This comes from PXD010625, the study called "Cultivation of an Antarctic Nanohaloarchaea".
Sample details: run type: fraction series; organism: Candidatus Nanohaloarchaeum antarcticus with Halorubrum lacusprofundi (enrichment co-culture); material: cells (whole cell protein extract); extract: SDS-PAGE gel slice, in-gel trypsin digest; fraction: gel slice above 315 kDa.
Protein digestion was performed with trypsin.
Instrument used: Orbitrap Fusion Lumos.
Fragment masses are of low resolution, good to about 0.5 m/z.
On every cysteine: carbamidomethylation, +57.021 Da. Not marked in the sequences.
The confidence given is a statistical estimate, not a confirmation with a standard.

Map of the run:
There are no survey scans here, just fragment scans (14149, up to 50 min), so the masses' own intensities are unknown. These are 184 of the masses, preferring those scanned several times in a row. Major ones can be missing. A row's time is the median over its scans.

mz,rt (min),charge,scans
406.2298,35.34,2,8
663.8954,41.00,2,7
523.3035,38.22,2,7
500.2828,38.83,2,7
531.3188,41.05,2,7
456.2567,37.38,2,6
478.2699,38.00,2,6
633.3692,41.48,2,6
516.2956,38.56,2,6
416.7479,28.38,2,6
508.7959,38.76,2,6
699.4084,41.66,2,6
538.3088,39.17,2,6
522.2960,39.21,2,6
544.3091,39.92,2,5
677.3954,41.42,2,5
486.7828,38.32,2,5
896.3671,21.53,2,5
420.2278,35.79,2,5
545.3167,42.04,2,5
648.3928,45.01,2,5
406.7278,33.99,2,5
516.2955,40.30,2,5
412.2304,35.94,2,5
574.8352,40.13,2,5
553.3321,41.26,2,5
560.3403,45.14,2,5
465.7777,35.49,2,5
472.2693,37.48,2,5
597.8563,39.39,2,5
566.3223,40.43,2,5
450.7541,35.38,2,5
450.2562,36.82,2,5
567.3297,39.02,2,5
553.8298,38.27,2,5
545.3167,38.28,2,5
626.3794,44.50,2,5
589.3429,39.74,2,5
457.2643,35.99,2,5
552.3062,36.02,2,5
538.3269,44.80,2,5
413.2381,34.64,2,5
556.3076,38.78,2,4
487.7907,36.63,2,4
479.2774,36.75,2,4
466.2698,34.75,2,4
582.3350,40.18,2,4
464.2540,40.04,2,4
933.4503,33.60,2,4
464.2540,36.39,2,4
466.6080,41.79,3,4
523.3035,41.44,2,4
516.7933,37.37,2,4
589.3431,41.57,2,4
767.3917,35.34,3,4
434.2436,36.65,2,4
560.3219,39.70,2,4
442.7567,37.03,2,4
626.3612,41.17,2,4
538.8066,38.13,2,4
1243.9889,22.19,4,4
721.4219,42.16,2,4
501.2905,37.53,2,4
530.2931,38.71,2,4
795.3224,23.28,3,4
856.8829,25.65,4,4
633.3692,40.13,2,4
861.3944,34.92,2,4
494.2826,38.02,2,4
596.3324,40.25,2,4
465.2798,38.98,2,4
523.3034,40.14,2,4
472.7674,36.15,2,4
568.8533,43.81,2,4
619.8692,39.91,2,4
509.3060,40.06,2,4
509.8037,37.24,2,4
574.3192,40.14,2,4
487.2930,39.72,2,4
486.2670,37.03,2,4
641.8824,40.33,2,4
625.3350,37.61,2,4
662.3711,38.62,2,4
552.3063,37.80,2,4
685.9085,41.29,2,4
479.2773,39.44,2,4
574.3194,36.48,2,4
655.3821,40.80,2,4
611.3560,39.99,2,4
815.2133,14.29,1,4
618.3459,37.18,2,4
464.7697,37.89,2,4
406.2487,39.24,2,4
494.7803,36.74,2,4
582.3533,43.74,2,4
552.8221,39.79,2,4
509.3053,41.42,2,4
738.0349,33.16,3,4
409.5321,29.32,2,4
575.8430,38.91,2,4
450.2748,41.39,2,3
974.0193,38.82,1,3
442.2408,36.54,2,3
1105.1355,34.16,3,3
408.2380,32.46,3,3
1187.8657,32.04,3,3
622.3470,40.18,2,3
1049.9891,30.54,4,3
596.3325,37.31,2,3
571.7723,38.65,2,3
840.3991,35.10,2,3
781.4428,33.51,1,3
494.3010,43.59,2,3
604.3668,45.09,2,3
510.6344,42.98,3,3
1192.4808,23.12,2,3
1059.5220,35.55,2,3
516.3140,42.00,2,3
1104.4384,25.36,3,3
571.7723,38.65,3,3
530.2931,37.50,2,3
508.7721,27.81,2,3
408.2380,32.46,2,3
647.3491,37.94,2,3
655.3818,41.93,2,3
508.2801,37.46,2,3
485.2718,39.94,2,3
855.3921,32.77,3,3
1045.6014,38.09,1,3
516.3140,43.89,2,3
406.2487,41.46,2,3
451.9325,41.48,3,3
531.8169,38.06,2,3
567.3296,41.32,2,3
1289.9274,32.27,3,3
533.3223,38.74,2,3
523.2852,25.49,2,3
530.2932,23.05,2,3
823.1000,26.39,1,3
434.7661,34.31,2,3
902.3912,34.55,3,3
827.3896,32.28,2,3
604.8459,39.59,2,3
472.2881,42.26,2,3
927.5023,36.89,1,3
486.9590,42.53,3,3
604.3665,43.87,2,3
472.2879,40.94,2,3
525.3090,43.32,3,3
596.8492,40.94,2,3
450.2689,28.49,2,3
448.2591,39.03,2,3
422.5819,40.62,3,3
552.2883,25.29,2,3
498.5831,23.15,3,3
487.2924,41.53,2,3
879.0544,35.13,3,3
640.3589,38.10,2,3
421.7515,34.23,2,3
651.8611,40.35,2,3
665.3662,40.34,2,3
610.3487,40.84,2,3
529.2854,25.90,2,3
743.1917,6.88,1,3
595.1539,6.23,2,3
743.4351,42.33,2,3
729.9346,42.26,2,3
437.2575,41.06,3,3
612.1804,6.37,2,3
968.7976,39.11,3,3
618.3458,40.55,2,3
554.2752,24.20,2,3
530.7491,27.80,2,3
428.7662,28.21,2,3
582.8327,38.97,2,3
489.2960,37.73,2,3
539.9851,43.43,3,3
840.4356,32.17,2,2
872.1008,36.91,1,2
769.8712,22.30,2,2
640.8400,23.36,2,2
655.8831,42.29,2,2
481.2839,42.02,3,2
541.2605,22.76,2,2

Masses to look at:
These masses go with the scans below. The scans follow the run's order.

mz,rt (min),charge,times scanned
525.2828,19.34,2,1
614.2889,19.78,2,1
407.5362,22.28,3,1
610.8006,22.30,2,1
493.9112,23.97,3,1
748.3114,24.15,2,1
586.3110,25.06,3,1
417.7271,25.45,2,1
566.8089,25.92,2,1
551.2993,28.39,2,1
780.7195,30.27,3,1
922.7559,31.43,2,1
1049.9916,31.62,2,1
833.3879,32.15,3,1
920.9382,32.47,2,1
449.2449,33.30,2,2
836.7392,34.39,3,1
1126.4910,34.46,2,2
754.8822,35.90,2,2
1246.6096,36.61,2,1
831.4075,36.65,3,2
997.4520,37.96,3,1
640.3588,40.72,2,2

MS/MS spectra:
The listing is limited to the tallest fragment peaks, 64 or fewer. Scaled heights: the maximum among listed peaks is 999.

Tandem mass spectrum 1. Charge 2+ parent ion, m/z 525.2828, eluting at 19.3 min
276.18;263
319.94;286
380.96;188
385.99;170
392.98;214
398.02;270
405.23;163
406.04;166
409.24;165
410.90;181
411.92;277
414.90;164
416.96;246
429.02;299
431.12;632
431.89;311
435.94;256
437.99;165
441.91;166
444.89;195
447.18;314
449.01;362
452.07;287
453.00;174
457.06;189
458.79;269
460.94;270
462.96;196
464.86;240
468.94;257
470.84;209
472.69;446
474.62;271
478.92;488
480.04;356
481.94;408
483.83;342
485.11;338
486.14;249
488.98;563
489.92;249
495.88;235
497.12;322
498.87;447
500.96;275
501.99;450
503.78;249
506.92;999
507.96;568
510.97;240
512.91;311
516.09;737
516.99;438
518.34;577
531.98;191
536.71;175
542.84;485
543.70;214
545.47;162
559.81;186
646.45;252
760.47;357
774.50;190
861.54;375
Marked peaks:
* 276.18 = y2 +TR
* 405.23 = y3 +E
* 518.34 = y4 +L
* 646.45 = y5 +K
* 760.47 = y6 +N
* 380.96 = y6++
* 861.54 = y7 +T
* 481.94 = y8++ +T
* 774.50 = b7
* 516.09 = precursor-H2O++
Matches:
  STTNKLETR, 98%

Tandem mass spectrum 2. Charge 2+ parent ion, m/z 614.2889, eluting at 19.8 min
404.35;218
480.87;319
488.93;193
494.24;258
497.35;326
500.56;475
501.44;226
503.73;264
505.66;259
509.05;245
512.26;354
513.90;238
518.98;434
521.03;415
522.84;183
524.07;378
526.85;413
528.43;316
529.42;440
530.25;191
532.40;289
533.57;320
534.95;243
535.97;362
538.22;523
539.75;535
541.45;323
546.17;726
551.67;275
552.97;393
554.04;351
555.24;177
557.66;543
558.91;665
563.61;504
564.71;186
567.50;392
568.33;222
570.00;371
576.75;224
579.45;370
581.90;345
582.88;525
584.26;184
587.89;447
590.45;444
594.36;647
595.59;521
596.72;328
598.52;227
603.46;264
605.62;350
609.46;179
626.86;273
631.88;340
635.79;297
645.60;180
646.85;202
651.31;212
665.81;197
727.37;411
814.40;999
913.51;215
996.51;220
Marked peaks:
* 404.35 = y4
* 727.37 = y7 +GEH
* 814.40 = y8 +S
* 913.51 = y9 +V
* 529.42 = y11++ +GS
* 996.51 = b11
* 605.62 = precursor-H2O++
Matches:
  LGGSVSGEHGDGR, 99%

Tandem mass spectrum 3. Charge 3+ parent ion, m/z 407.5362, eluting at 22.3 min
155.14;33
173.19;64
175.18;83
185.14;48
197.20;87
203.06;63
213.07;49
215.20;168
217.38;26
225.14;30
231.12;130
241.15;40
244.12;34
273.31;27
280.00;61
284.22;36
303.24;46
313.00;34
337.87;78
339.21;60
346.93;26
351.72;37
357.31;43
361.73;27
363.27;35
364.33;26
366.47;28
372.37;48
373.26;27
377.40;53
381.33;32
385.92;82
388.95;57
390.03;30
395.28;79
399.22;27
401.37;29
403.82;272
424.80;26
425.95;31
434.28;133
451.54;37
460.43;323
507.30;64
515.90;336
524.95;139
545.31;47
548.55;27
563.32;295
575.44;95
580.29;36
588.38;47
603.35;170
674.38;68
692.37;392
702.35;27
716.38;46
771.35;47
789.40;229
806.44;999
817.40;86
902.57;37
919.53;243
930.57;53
Marked peaks:
* 175.18 = y1 +R
* 303.24 = y2 +K
* 434.28 = y3 +M
* 563.32 = y4 +E
* 692.37 = y5 +E
* 806.44 = y6 +N
* 403.82 = y6++
* 919.53 = y7 +I
* 460.43 = y7++
* 524.95 = y8++ +E
* 575.44 = y9++ +T
* 173.19 = b2 +AT
* 545.31 = y4-H2O
* 674.38 = y5-H2O
* 789.40 = y6-NH3
* 515.90 = y8-H2O++
* 155.14 = b2-H2O
* 284.22 = b3-H2O
Matches:
  ATEINEEMKR, 99%

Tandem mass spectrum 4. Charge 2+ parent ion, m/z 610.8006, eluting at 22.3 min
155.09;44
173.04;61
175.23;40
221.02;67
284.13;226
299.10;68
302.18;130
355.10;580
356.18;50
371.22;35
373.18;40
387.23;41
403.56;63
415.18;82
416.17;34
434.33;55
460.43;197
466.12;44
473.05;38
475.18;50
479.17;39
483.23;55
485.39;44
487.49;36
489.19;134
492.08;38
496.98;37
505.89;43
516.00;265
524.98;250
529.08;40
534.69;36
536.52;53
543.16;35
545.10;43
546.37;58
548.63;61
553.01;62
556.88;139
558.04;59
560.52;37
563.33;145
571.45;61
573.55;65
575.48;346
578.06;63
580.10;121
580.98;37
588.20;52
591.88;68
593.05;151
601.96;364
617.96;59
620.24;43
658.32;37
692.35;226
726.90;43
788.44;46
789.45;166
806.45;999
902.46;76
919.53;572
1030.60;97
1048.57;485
The same neutral mass as scan 3, in a different charge state and at about the same time. The peaks in common include that scan's y3, y4, y5, y6, y7, y7++, y8++ and y9++.
Marked peaks:
* 175.23 = y1 +R
* 434.33 = y3 +MK
* 563.33 = y4 +E
* 692.35 = y5 +E
* 806.45 = y6 +N
* 919.53 = y7 +I
* 460.43 = y7++
* 1048.57 = y8 +E
* 524.98 = y8++
* 575.48 = y9++ +T
* 173.04 = b2 +AT
* 302.18 = b3 +E
* 415.18 = b4 +I
* 658.32 = b6 +NE
* 546.37 = y4-NH3
* 788.44 = y6-H2O
* 789.45 = y6-NH3
* 902.46 = y7-NH3
* 1030.60 = y8-H2O
* 516.00 = y8-H2O++
* 155.09 = b2-H2O
* 284.13 = b3-H2O
* 387.23 = a4
* 601.96 = precursor-H2O++
Matches:
  ATEINEEMKR, 99%

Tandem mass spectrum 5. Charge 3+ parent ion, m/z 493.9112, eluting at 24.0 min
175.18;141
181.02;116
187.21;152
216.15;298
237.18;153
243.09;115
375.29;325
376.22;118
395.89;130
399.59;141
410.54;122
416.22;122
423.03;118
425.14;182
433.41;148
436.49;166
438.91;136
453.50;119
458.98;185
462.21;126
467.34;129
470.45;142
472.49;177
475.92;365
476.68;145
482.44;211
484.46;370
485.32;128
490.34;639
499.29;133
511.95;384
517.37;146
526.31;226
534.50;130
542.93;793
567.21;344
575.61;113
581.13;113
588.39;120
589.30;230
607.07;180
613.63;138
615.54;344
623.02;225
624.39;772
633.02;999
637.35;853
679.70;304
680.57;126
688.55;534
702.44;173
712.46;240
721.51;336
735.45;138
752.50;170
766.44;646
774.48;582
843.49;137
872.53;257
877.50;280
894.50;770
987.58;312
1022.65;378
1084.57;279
Marked peaks:
* 175.18 = y1 +R
* 375.29 = y3 +SI
* 490.34 = y4 +D
* 637.35 = y5 +F
* 766.44 = y6 +E
* 894.50 = y7 +Q
* 1022.65 = y8 +K
* 511.95 = y8++
* 633.02 = y10++ +NQ
* 216.15 = b2 +SQ
* 843.49 = b7
* 877.50 = y7-NH3
* 438.91 = y7-H2O++
* 376.22 = y3 isotope
Matches:
  SQNQKQEFDSIR, 99%

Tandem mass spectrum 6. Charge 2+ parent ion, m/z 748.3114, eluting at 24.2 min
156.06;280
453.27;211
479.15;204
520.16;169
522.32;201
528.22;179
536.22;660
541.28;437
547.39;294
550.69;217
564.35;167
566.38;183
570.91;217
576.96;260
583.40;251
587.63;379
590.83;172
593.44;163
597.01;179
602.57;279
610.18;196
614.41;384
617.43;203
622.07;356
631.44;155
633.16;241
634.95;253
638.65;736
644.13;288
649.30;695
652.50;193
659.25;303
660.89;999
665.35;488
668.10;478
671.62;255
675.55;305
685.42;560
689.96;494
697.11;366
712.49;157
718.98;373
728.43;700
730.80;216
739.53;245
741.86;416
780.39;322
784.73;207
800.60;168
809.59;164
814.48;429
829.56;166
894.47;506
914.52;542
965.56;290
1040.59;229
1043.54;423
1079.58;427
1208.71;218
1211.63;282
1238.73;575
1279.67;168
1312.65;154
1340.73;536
Marked peaks:
* 479.15 = y4
* 536.22 = y5 +G
* 649.30 = y6 +I
* 780.39 = y7 +M
* 894.47 = y8 +N
* 965.56 = y9 +A
* 1079.58 = y10 +N
* 1279.67 = y12 +AE
* 631.44 = y12-H2O++ or y6-H2O
* 739.53 = precursor-H2O++
Matches:
  ESAENANMIGCDGK, 99%

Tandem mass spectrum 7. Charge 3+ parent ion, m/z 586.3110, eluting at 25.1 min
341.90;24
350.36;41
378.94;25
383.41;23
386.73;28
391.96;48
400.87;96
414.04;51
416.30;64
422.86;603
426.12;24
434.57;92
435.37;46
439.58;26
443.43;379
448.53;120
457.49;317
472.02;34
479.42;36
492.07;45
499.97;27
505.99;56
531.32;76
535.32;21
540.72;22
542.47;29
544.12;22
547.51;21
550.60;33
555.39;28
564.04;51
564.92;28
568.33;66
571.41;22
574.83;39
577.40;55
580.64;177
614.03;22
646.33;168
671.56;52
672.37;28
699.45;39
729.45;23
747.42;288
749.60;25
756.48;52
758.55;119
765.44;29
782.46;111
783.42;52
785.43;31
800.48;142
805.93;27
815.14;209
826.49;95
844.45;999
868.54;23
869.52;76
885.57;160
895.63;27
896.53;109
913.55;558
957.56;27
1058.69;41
Marked peaks:
* 416.30 = y3 +IQR
* 531.32 = y4 +D
* 646.33 = y5 +D
* 747.42 = y6 +T
* 844.45 = y7 +P
* 422.86 = y7++
* 957.56 = y8 +L
* 479.42 = y8++
* 1058.69 = y9 +T
* 758.55 = y13++
* 815.14 = y14++ +L
* 699.45 = b6
* 800.48 = b7 +T
* 400.87 = b7++
* 913.55 = b8 +L
* 457.49 = b8++
* 826.49 = y7-H2O
* 782.46 = b7-H2O
* 896.53 = b8-NH3
* 448.53 = b8-H2O++
* 885.57 = a8
* 580.64 = precursor-H2O+++
* 783.42 = b7-H2O isotope
Matches:
  KLERGDTLPTDDIQR, 99%

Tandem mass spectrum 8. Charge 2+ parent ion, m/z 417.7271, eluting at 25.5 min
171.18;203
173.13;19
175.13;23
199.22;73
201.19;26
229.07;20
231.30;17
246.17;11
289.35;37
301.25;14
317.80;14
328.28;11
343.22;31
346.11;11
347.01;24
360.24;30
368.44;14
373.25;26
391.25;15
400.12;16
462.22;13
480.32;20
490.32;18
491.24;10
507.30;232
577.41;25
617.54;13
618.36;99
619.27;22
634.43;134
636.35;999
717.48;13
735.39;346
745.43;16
Marked peaks:
* 175.13 = y1 +R
* 246.17 = y2 +A
* 360.24 = y3 +N
* 507.30 = y4 +F
* 636.35 = y5 +E
* 735.39 = y6 +V
* 199.22 = b2 +VV
* 229.07 = y2-NH3
* 343.22 = y3-NH3
* 618.36 = y5-H2O
* 171.18 = a2
Matches:
  VVEFNAR, 99%

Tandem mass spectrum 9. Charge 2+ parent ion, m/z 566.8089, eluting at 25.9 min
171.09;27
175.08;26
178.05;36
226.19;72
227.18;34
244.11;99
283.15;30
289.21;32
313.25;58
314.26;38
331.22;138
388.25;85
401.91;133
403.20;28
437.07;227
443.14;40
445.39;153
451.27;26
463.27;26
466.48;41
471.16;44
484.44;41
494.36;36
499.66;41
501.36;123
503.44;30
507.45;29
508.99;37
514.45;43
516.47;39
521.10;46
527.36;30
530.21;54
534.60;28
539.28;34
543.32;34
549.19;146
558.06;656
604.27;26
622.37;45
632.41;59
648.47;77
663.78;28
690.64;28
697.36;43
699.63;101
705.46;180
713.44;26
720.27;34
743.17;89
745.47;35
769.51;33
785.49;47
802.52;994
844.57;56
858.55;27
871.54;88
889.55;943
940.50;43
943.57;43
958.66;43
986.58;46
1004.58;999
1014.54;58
Marked peaks:
* 175.08 = y1 +R
* 289.21 = y2 +N
* 388.25 = y3 +V
* 501.36 = y4 +I
* 648.47 = y5 +F
* 705.46 = y6 +G
* 802.52 = y7 +P
* 401.91 = y7++
* 889.55 = y8 +S
* 445.39 = y8++
* 1004.58 = y9 +D
* 244.11 = b2 +KD
* 331.22 = b3 +S
* 632.41 = b6 +PGF
* 745.47 = b7 +I
* 844.57 = b8 +V
* 958.66 = b9 +N
* 785.49 = y7-NH3
* 871.54 = y8-H2O
* 986.58 = y9-H2O
* 226.19 = b2-H2O
* 313.25 = b3-H2O
* 940.50 = b9-H2O
* 558.06 = precursor-H2O++
Matches:
  KDSPGFIVNR, 99%

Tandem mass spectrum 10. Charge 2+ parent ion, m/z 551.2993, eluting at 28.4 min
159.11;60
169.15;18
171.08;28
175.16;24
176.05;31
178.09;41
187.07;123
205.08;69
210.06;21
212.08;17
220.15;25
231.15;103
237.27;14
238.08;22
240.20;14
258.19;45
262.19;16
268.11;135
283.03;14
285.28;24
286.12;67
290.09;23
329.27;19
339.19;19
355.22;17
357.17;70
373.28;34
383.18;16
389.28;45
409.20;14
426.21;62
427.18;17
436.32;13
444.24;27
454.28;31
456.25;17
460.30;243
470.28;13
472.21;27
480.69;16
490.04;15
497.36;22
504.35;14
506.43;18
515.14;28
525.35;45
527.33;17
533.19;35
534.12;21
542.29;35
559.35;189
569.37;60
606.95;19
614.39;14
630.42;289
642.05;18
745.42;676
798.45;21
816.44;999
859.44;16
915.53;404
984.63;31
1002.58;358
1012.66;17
Marked peaks:
* 175.16 = y1 +R
* 290.09 = y2 +D
* 389.28 = y3 +V
* 460.30 = y4 +A
* 559.35 = y5 +V
* 630.42 = y6 +A
* 745.42 = y7 +D
* 373.28 = y7++
* 816.44 = y8 +A
* 915.53 = y9 +V
* 1002.58 = y10 +S
* 187.07 = b2 +VS
* 286.12 = b3 +V
* 357.17 = b4 +A
* 472.21 = b5 +D
* 798.45 = y8-H2O
* 984.63 = y10-H2O
* 268.11 = b3-H2O
* 454.28 = b5-H2O
* 525.35 = b6-H2O
* 159.11 = a2
* 258.19 = a3
* 444.24 = a5
Matches:
  VSVADAVAVDR, 99%

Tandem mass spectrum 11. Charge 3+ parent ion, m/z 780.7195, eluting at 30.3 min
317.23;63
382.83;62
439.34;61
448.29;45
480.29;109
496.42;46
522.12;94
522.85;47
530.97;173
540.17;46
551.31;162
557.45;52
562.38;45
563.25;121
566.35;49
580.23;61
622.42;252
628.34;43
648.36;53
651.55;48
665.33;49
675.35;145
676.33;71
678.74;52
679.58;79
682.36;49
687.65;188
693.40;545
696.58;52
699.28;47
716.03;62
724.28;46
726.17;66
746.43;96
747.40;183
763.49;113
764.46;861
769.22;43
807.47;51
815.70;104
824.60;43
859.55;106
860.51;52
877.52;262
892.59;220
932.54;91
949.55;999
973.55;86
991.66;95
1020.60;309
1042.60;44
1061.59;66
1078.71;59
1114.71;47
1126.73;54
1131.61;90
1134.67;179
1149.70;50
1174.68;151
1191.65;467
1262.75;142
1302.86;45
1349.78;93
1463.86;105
Marked peaks:
* 317.23 = y3 +AAR
* 480.29 = y4 +Y
* 551.31 = y5 +A
* 622.42 = y6 +A
* 892.59 = y9 +QAA
* 949.55 = y10 +G
* 1020.60 = y11 +A
* 1134.67 = y12 +N
* 1191.65 = y13 +G
* 1262.75 = y14 +A
* 1349.78 = y15 +S
* 1463.86 = y16 +N
* 580.23 = b6
* 877.52 = b9 +IAL
* 439.34 = b9++
* 991.66 = b10 +N
* 496.42 = b10++
* 1078.71 = b11 +S
* 1149.70 = b12 +A
* 696.58 = b15++ +GNA
* 932.54 = y10-NH3
* 448.29 = b5-NH3
* 562.38 = b6-H2O
* 563.25 = b6-NH3
* 859.55 = b9-H2O
* 973.55 = b10-H2O
* 1061.59 = b11-NH3
* 530.97 = b11-H2O++
* 1131.61 = b12-H2O
* 566.35 = b12-H2O++
* 687.65 = b15-H2O++
* 716.03 = b16-H2O++
* 675.35 = y15++ or b7-H2O
* 693.40 = y7 or b7
* 746.43 = b8-H2O or y8-H2O
* 747.40 = b8-NH3 or y8-NH3
* 764.46 = y8 or b8
* 815.70 = b18-H2O++ or y18-H2O++
Matches:
  QHGAADIALNSAGNAGQAAAAYAAR, 99%

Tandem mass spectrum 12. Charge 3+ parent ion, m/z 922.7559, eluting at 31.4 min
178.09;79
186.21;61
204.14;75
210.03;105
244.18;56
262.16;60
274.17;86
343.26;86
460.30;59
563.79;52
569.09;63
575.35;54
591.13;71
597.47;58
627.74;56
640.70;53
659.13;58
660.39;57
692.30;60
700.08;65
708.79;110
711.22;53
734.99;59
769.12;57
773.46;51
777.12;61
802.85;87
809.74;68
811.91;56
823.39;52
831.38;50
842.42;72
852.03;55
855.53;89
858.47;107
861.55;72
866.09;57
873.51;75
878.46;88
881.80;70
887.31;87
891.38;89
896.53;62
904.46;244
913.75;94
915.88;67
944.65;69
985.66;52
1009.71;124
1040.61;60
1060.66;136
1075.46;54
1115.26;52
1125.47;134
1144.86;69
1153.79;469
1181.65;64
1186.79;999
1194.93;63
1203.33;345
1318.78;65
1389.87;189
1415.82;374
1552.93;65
Marked peaks:
* 575.35 = y5
* 1009.71 = y9
* 1181.65 = y11 +GD
* 1318.78 = y12 +H
* 1415.82 = y13 +P
* 708.79 = y13++
* 1552.93 = y14 +H
* 777.12 = y14++
* 858.47 = y15++ +Y
* 944.65 = y17++ +GD
* 1060.66 = y19++ +TM
* 1125.47 = y20++ +E
* 1203.33 = y22++ +VG
* 802.85 = y22+++
* 262.16 = b3 +SSS
* 878.46 = b9
* 904.46 = y8-H2O
* 244.18 = b3-H2O
* 343.26 = b4-H2O
* 913.75 = b18-H2O++
* 1153.79 = y21++ or b22++
Matches:
  SSSVVGETMGDYHPHGDSAIYDTLAR at M+1, 99%

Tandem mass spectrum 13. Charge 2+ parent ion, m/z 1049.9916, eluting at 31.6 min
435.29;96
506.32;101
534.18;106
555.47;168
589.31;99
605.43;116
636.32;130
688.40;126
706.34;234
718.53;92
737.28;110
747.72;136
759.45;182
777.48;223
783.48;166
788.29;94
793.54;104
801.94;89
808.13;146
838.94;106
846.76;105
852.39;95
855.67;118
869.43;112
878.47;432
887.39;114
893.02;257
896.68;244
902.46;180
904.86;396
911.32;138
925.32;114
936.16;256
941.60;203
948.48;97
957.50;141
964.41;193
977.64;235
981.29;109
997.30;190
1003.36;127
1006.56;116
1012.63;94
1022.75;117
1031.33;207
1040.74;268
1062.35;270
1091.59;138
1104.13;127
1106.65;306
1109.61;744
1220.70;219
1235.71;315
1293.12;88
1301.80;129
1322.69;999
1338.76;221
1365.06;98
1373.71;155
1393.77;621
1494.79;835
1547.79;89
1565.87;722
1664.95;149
Marked peaks:
* 878.47 = y8
* 977.64 = y9 +V
* 1106.65 = y10 +Q(+0.98)
* 1235.71 = y11 +E
* 1322.69 = y12 +S
* 1393.77 = y13 +A
* 1494.79 = y14 +T
* 1565.87 = y15 +A
* 783.48 = y15++
* 1664.95 = y16 +V
* 435.29 = b4
* 605.43 = b6 +VA
* 1547.79 = y15-H2O
* 506.32 = a5
* 688.40 = b7-H2O or y6-H2O
* 706.34 = y6 or b7
* 759.45 = b8-H2O or y7-H2O
* 777.48 = y7 or b8
Matches:
  FATDVATASEQ(+0.98)VTASSEEVR, 99%

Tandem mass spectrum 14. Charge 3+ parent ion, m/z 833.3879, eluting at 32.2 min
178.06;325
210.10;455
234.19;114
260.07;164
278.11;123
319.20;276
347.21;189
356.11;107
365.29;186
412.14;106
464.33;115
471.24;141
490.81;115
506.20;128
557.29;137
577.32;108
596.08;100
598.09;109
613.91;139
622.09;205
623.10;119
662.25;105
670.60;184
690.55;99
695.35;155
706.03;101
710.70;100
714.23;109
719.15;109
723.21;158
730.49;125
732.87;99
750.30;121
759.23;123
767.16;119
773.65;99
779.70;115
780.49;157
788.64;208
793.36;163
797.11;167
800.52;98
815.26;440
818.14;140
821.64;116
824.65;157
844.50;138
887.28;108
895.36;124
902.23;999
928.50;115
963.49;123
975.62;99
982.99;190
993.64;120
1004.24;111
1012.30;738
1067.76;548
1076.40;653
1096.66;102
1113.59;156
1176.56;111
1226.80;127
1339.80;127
Marked peaks: nothing assigned
Matches: none found

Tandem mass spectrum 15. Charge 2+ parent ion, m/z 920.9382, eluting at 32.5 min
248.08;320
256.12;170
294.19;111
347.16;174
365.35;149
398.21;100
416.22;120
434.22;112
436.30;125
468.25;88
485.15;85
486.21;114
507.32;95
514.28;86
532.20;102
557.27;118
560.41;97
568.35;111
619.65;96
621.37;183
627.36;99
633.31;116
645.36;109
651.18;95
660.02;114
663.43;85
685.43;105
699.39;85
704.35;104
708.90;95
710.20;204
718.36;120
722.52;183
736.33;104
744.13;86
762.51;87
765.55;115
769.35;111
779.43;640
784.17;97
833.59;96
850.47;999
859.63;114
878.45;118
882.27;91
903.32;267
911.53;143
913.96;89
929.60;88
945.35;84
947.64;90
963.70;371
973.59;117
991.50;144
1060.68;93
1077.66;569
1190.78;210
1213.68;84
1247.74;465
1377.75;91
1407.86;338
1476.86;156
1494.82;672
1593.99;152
Marked peaks:
* 294.19 = y2 +FK
* 365.35 = y3 +A
* 436.30 = y4 +A
* 507.32 = y5 +A
* 621.37 = y6 +N
* 722.52 = y7 +T
* 779.43 = y8 +G
* 850.47 = y9 +A
* 963.70 = y10 +I
* 1077.66 = y11 +N
* 1190.78 = y12 +L
* 1247.74 = y13 +G
* 1407.86 = y14 +C
* 1494.82 = y15 +S
* 1593.99 = y16 +V
* 248.08 = b2 +SC
* 347.16 = b3 +V
* 434.22 = b4 +S
* 651.18 = b6 +CG
* 878.45 = b8 +LN
* 991.50 = b9 +I
* 762.51 = y8-NH3
* 833.59 = y9-NH3
* 1060.68 = y11-NH3
* 416.22 = b4-H2O
* 633.31 = b6-H2O
* 973.59 = b9-H2O
* 736.33 = a7
* 704.35 = y7-H2O or y14++
* 1476.86 = b15 or y15-H2O
Matches:
  SCVSCGLNIAGTNAAAFK, 99%

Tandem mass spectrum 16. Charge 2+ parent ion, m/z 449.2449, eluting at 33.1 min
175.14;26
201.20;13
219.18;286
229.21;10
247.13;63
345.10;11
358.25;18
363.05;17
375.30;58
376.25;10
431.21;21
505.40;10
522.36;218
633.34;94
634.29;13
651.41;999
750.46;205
Marked peaks:
* 175.14 = y1 +R
* 375.30 = y3 +LS
* 522.36 = y4 +F
* 651.41 = y5 +E
* 247.13 = b2 +VF
* 633.34 = y5-H2O
* 229.21 = b2-H2O
* 219.18 = a2
Matches:
  VFEFLSR, 85%
  another sequence or form, 15%

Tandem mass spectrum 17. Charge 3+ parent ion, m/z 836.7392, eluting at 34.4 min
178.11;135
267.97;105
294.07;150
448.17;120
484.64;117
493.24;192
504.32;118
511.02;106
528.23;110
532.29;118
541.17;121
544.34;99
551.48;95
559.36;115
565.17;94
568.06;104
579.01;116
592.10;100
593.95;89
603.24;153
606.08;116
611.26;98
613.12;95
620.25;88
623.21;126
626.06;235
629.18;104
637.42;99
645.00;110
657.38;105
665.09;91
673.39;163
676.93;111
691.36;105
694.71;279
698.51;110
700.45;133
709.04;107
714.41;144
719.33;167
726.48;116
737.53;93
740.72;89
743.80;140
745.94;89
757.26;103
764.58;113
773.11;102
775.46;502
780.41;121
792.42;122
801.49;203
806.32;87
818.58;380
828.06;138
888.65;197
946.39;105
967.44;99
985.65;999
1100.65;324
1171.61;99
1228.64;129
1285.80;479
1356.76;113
Marked peaks:
* 504.32 = y4
* 775.46 = y7 +TAV
* 888.65 = y8 +I
* 985.65 = y9 +P
* 1100.65 = y10 +D
* 1171.61 = y11 +A
* 1228.64 = y12 +G
* 1285.80 = y13 +G
* 1356.76 = y14 +A
* 714.41 = y15++ +A
* 620.25 = b7
* 719.33 = b8 +V
* 657.38 = y6-NH3
* 691.36 = a8
Matches:
  AFSAGADVQSM(+15.99)AAGGADPITAVELSR, 99%

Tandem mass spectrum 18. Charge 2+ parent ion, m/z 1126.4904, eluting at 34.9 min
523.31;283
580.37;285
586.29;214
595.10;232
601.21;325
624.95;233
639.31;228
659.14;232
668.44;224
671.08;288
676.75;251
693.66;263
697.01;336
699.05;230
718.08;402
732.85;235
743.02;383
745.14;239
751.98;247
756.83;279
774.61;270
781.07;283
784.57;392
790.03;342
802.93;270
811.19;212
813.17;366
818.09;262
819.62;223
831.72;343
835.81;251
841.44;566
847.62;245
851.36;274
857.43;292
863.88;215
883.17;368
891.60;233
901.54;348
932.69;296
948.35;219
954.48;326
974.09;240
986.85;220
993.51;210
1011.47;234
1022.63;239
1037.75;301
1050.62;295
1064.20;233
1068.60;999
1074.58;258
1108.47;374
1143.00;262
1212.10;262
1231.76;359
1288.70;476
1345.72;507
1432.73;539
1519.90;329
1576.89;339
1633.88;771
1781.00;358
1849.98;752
Marked peaks: nothing assigned
Matches: no confident match

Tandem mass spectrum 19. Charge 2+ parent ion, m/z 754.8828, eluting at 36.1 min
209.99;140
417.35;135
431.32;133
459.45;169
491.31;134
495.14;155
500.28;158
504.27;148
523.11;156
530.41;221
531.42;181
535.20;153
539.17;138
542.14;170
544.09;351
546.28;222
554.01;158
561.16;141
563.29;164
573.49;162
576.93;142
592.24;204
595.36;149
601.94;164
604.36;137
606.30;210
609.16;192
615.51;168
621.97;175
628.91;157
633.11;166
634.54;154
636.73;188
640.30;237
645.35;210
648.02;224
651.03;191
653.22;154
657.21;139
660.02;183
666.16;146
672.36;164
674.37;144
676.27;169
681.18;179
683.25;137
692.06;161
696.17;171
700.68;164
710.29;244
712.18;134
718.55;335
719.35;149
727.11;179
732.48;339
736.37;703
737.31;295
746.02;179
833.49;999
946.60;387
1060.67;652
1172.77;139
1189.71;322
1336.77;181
Marked peaks:
* 417.35 = y3 +IER
* 530.41 = y4 +L
* 645.35 = y5 +D
* 732.48 = y6 +S
* 833.49 = y7 +T
* 946.60 = y8 +L
* 1060.67 = y9 +N
* 1189.71 = y10 +E
* 595.36 = y10++
* 1336.77 = y11 +F
* 563.29 = b5
* 676.27 = b6 +L
* 431.32 = b4-H2O
* 546.28 = b5-NH3
* 746.02 = precursor-H2O++
Matches:
  ATFENLTSDLIER, 99%

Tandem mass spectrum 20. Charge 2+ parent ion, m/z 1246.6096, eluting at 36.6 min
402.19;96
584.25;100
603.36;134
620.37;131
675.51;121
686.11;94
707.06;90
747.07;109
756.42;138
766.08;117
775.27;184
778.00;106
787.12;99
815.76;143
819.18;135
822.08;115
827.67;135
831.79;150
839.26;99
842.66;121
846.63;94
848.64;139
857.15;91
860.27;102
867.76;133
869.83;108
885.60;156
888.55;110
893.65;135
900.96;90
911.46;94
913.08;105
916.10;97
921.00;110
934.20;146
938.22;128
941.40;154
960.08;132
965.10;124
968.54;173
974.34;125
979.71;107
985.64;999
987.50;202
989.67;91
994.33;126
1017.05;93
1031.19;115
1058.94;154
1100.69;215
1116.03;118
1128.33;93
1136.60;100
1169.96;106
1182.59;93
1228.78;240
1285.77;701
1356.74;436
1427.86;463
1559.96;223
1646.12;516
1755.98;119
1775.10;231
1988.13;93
Compared with scan 17, this peptide measures about 15.99 Da lighter. Recurring here: that scan's b7, y8, y9, y10, y12, y13 and y14.
Marked peaks:
* 603.36 = y5
* 888.55 = y8 +ITA
* 985.64 = y9 +P
* 1100.69 = y10 +D
* 1228.78 = y12 +GA
* 1285.77 = y13 +G
* 1356.74 = y14 +A
* 1427.86 = y15 +A
* 1646.12 = y17 +SM
* 1988.13 = y20 +DVQ
* 620.37 = b7
* 1136.60 = b12
* 968.54 = y9-NH3
* 1755.98 = y18-H2O
Matches:
  AFSAGADVQSMAAGGADPITAVELSR, 99%

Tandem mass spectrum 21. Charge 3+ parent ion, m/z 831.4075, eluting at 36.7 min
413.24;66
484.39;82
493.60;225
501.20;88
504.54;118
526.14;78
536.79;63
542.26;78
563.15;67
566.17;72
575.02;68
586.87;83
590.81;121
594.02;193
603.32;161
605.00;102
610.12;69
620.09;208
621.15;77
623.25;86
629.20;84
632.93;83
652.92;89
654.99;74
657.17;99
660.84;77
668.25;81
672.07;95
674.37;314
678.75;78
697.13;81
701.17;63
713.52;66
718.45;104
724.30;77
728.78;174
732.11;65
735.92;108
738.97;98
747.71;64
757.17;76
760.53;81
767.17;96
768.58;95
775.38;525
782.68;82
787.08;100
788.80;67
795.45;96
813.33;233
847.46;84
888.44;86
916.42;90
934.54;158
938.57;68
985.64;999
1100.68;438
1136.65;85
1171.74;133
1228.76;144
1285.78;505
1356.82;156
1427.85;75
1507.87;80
Same neutral mass as scan 20, at another charge and at about the same time. Recurring here: scan 20's b12, y9, y10, y12, y13, y14 and y15.
Marked peaks:
* 674.37 = y6
* 775.38 = y7 +T
* 985.64 = y9 +PI
* 493.60 = y9++
* 1100.68 = y10 +D
* 1171.74 = y11 +A
* 1228.76 = y12 +G
* 1285.78 = y13 +G
* 1356.82 = y14 +A
* 1427.85 = y15 +A
* 847.46 = b9
* 934.54 = b10 +S
* 1136.65 = b12 +MA
* 632.93 = b14++ +AG
* 697.13 = b16++ +GA
* 1507.87 = b17 +D
* 916.42 = b10-H2O
* 603.32 = y5 or b7-NH3
Matches:
  AFSAGADVQSMAAGGADPITAVELSR, 99%

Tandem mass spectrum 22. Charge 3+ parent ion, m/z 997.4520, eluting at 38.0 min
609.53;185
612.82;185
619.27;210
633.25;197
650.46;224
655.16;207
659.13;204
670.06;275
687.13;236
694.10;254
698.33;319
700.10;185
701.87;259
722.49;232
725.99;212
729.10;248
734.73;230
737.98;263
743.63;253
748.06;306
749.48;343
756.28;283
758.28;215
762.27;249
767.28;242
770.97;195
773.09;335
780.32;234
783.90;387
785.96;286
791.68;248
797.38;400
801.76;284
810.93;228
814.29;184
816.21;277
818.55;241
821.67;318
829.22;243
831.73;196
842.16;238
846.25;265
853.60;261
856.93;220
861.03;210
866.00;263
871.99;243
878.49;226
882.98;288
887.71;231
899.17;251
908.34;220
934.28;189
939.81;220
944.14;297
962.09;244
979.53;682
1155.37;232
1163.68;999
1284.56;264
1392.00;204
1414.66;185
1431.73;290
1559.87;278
Marked peaks:
* 979.53 = y9
* 1163.68 = y11 +PS
* 1559.87 = y15
* 698.33 = b6
* 797.38 = b7 +V
* 1284.56 = b11
* 1431.73 = b12 +M(+15.99)
Matches:
  SHCIAEVENDEM(+15.99)PADLPSLAADFVESK, 75%
  another sequence or form, 25%

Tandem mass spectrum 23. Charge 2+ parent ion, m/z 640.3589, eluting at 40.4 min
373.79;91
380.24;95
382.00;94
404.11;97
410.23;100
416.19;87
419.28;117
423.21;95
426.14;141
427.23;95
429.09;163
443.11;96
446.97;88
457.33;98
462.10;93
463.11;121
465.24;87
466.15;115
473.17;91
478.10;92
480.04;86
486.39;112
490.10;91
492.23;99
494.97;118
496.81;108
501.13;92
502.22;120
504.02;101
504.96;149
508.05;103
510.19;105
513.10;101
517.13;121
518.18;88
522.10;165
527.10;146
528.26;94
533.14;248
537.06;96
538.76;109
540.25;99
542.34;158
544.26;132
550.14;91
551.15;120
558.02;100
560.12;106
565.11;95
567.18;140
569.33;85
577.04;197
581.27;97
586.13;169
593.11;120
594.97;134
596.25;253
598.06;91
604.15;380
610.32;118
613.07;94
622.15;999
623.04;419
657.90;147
Marked peaks: nothing assigned
Matches: none found

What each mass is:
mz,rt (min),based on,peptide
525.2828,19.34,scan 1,STTNKLETR
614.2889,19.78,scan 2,LGGSVSGEHGDGR
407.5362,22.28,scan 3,ATEINEEMKR
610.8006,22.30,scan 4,ATEINEEMKR
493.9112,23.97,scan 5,SQNQKQEFDSIR
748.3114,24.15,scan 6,ESAENANMIGCDGK
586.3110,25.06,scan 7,KLERGDTLPTDDIQR
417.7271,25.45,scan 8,VVEFNAR
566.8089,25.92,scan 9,KDSPGFIVNR
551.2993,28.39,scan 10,VSVADAVAVDR
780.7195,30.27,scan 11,QHGAADIALNSAGNAGQAAAAYAAR
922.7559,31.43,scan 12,SSSVVGETMGDYHPHGDSAIYDTLAR at M+1
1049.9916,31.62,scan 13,FATDVATASEQ(+0.98)VTASSEEVR
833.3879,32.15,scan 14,unlabelled
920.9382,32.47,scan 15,SCVSCGLNIAGTNAAAFK
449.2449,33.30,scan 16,VFEFLSR
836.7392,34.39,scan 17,AFSAGADVQSM(+15.99)AAGGADPITAVELSR
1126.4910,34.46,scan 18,unlabelled
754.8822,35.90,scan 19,ATFENLTSDLIER
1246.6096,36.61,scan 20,AFSAGADVQSMAAGGADPITAVELSR
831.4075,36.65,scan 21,AFSAGADVQSMAAGGADPITAVELSR
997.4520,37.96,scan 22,SHCIAEVENDEM(+15.99)PADLPSLAADFVESK (uncertain)
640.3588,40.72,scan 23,"probably an ethoxylated polymer, in a series with steps of C2H4O"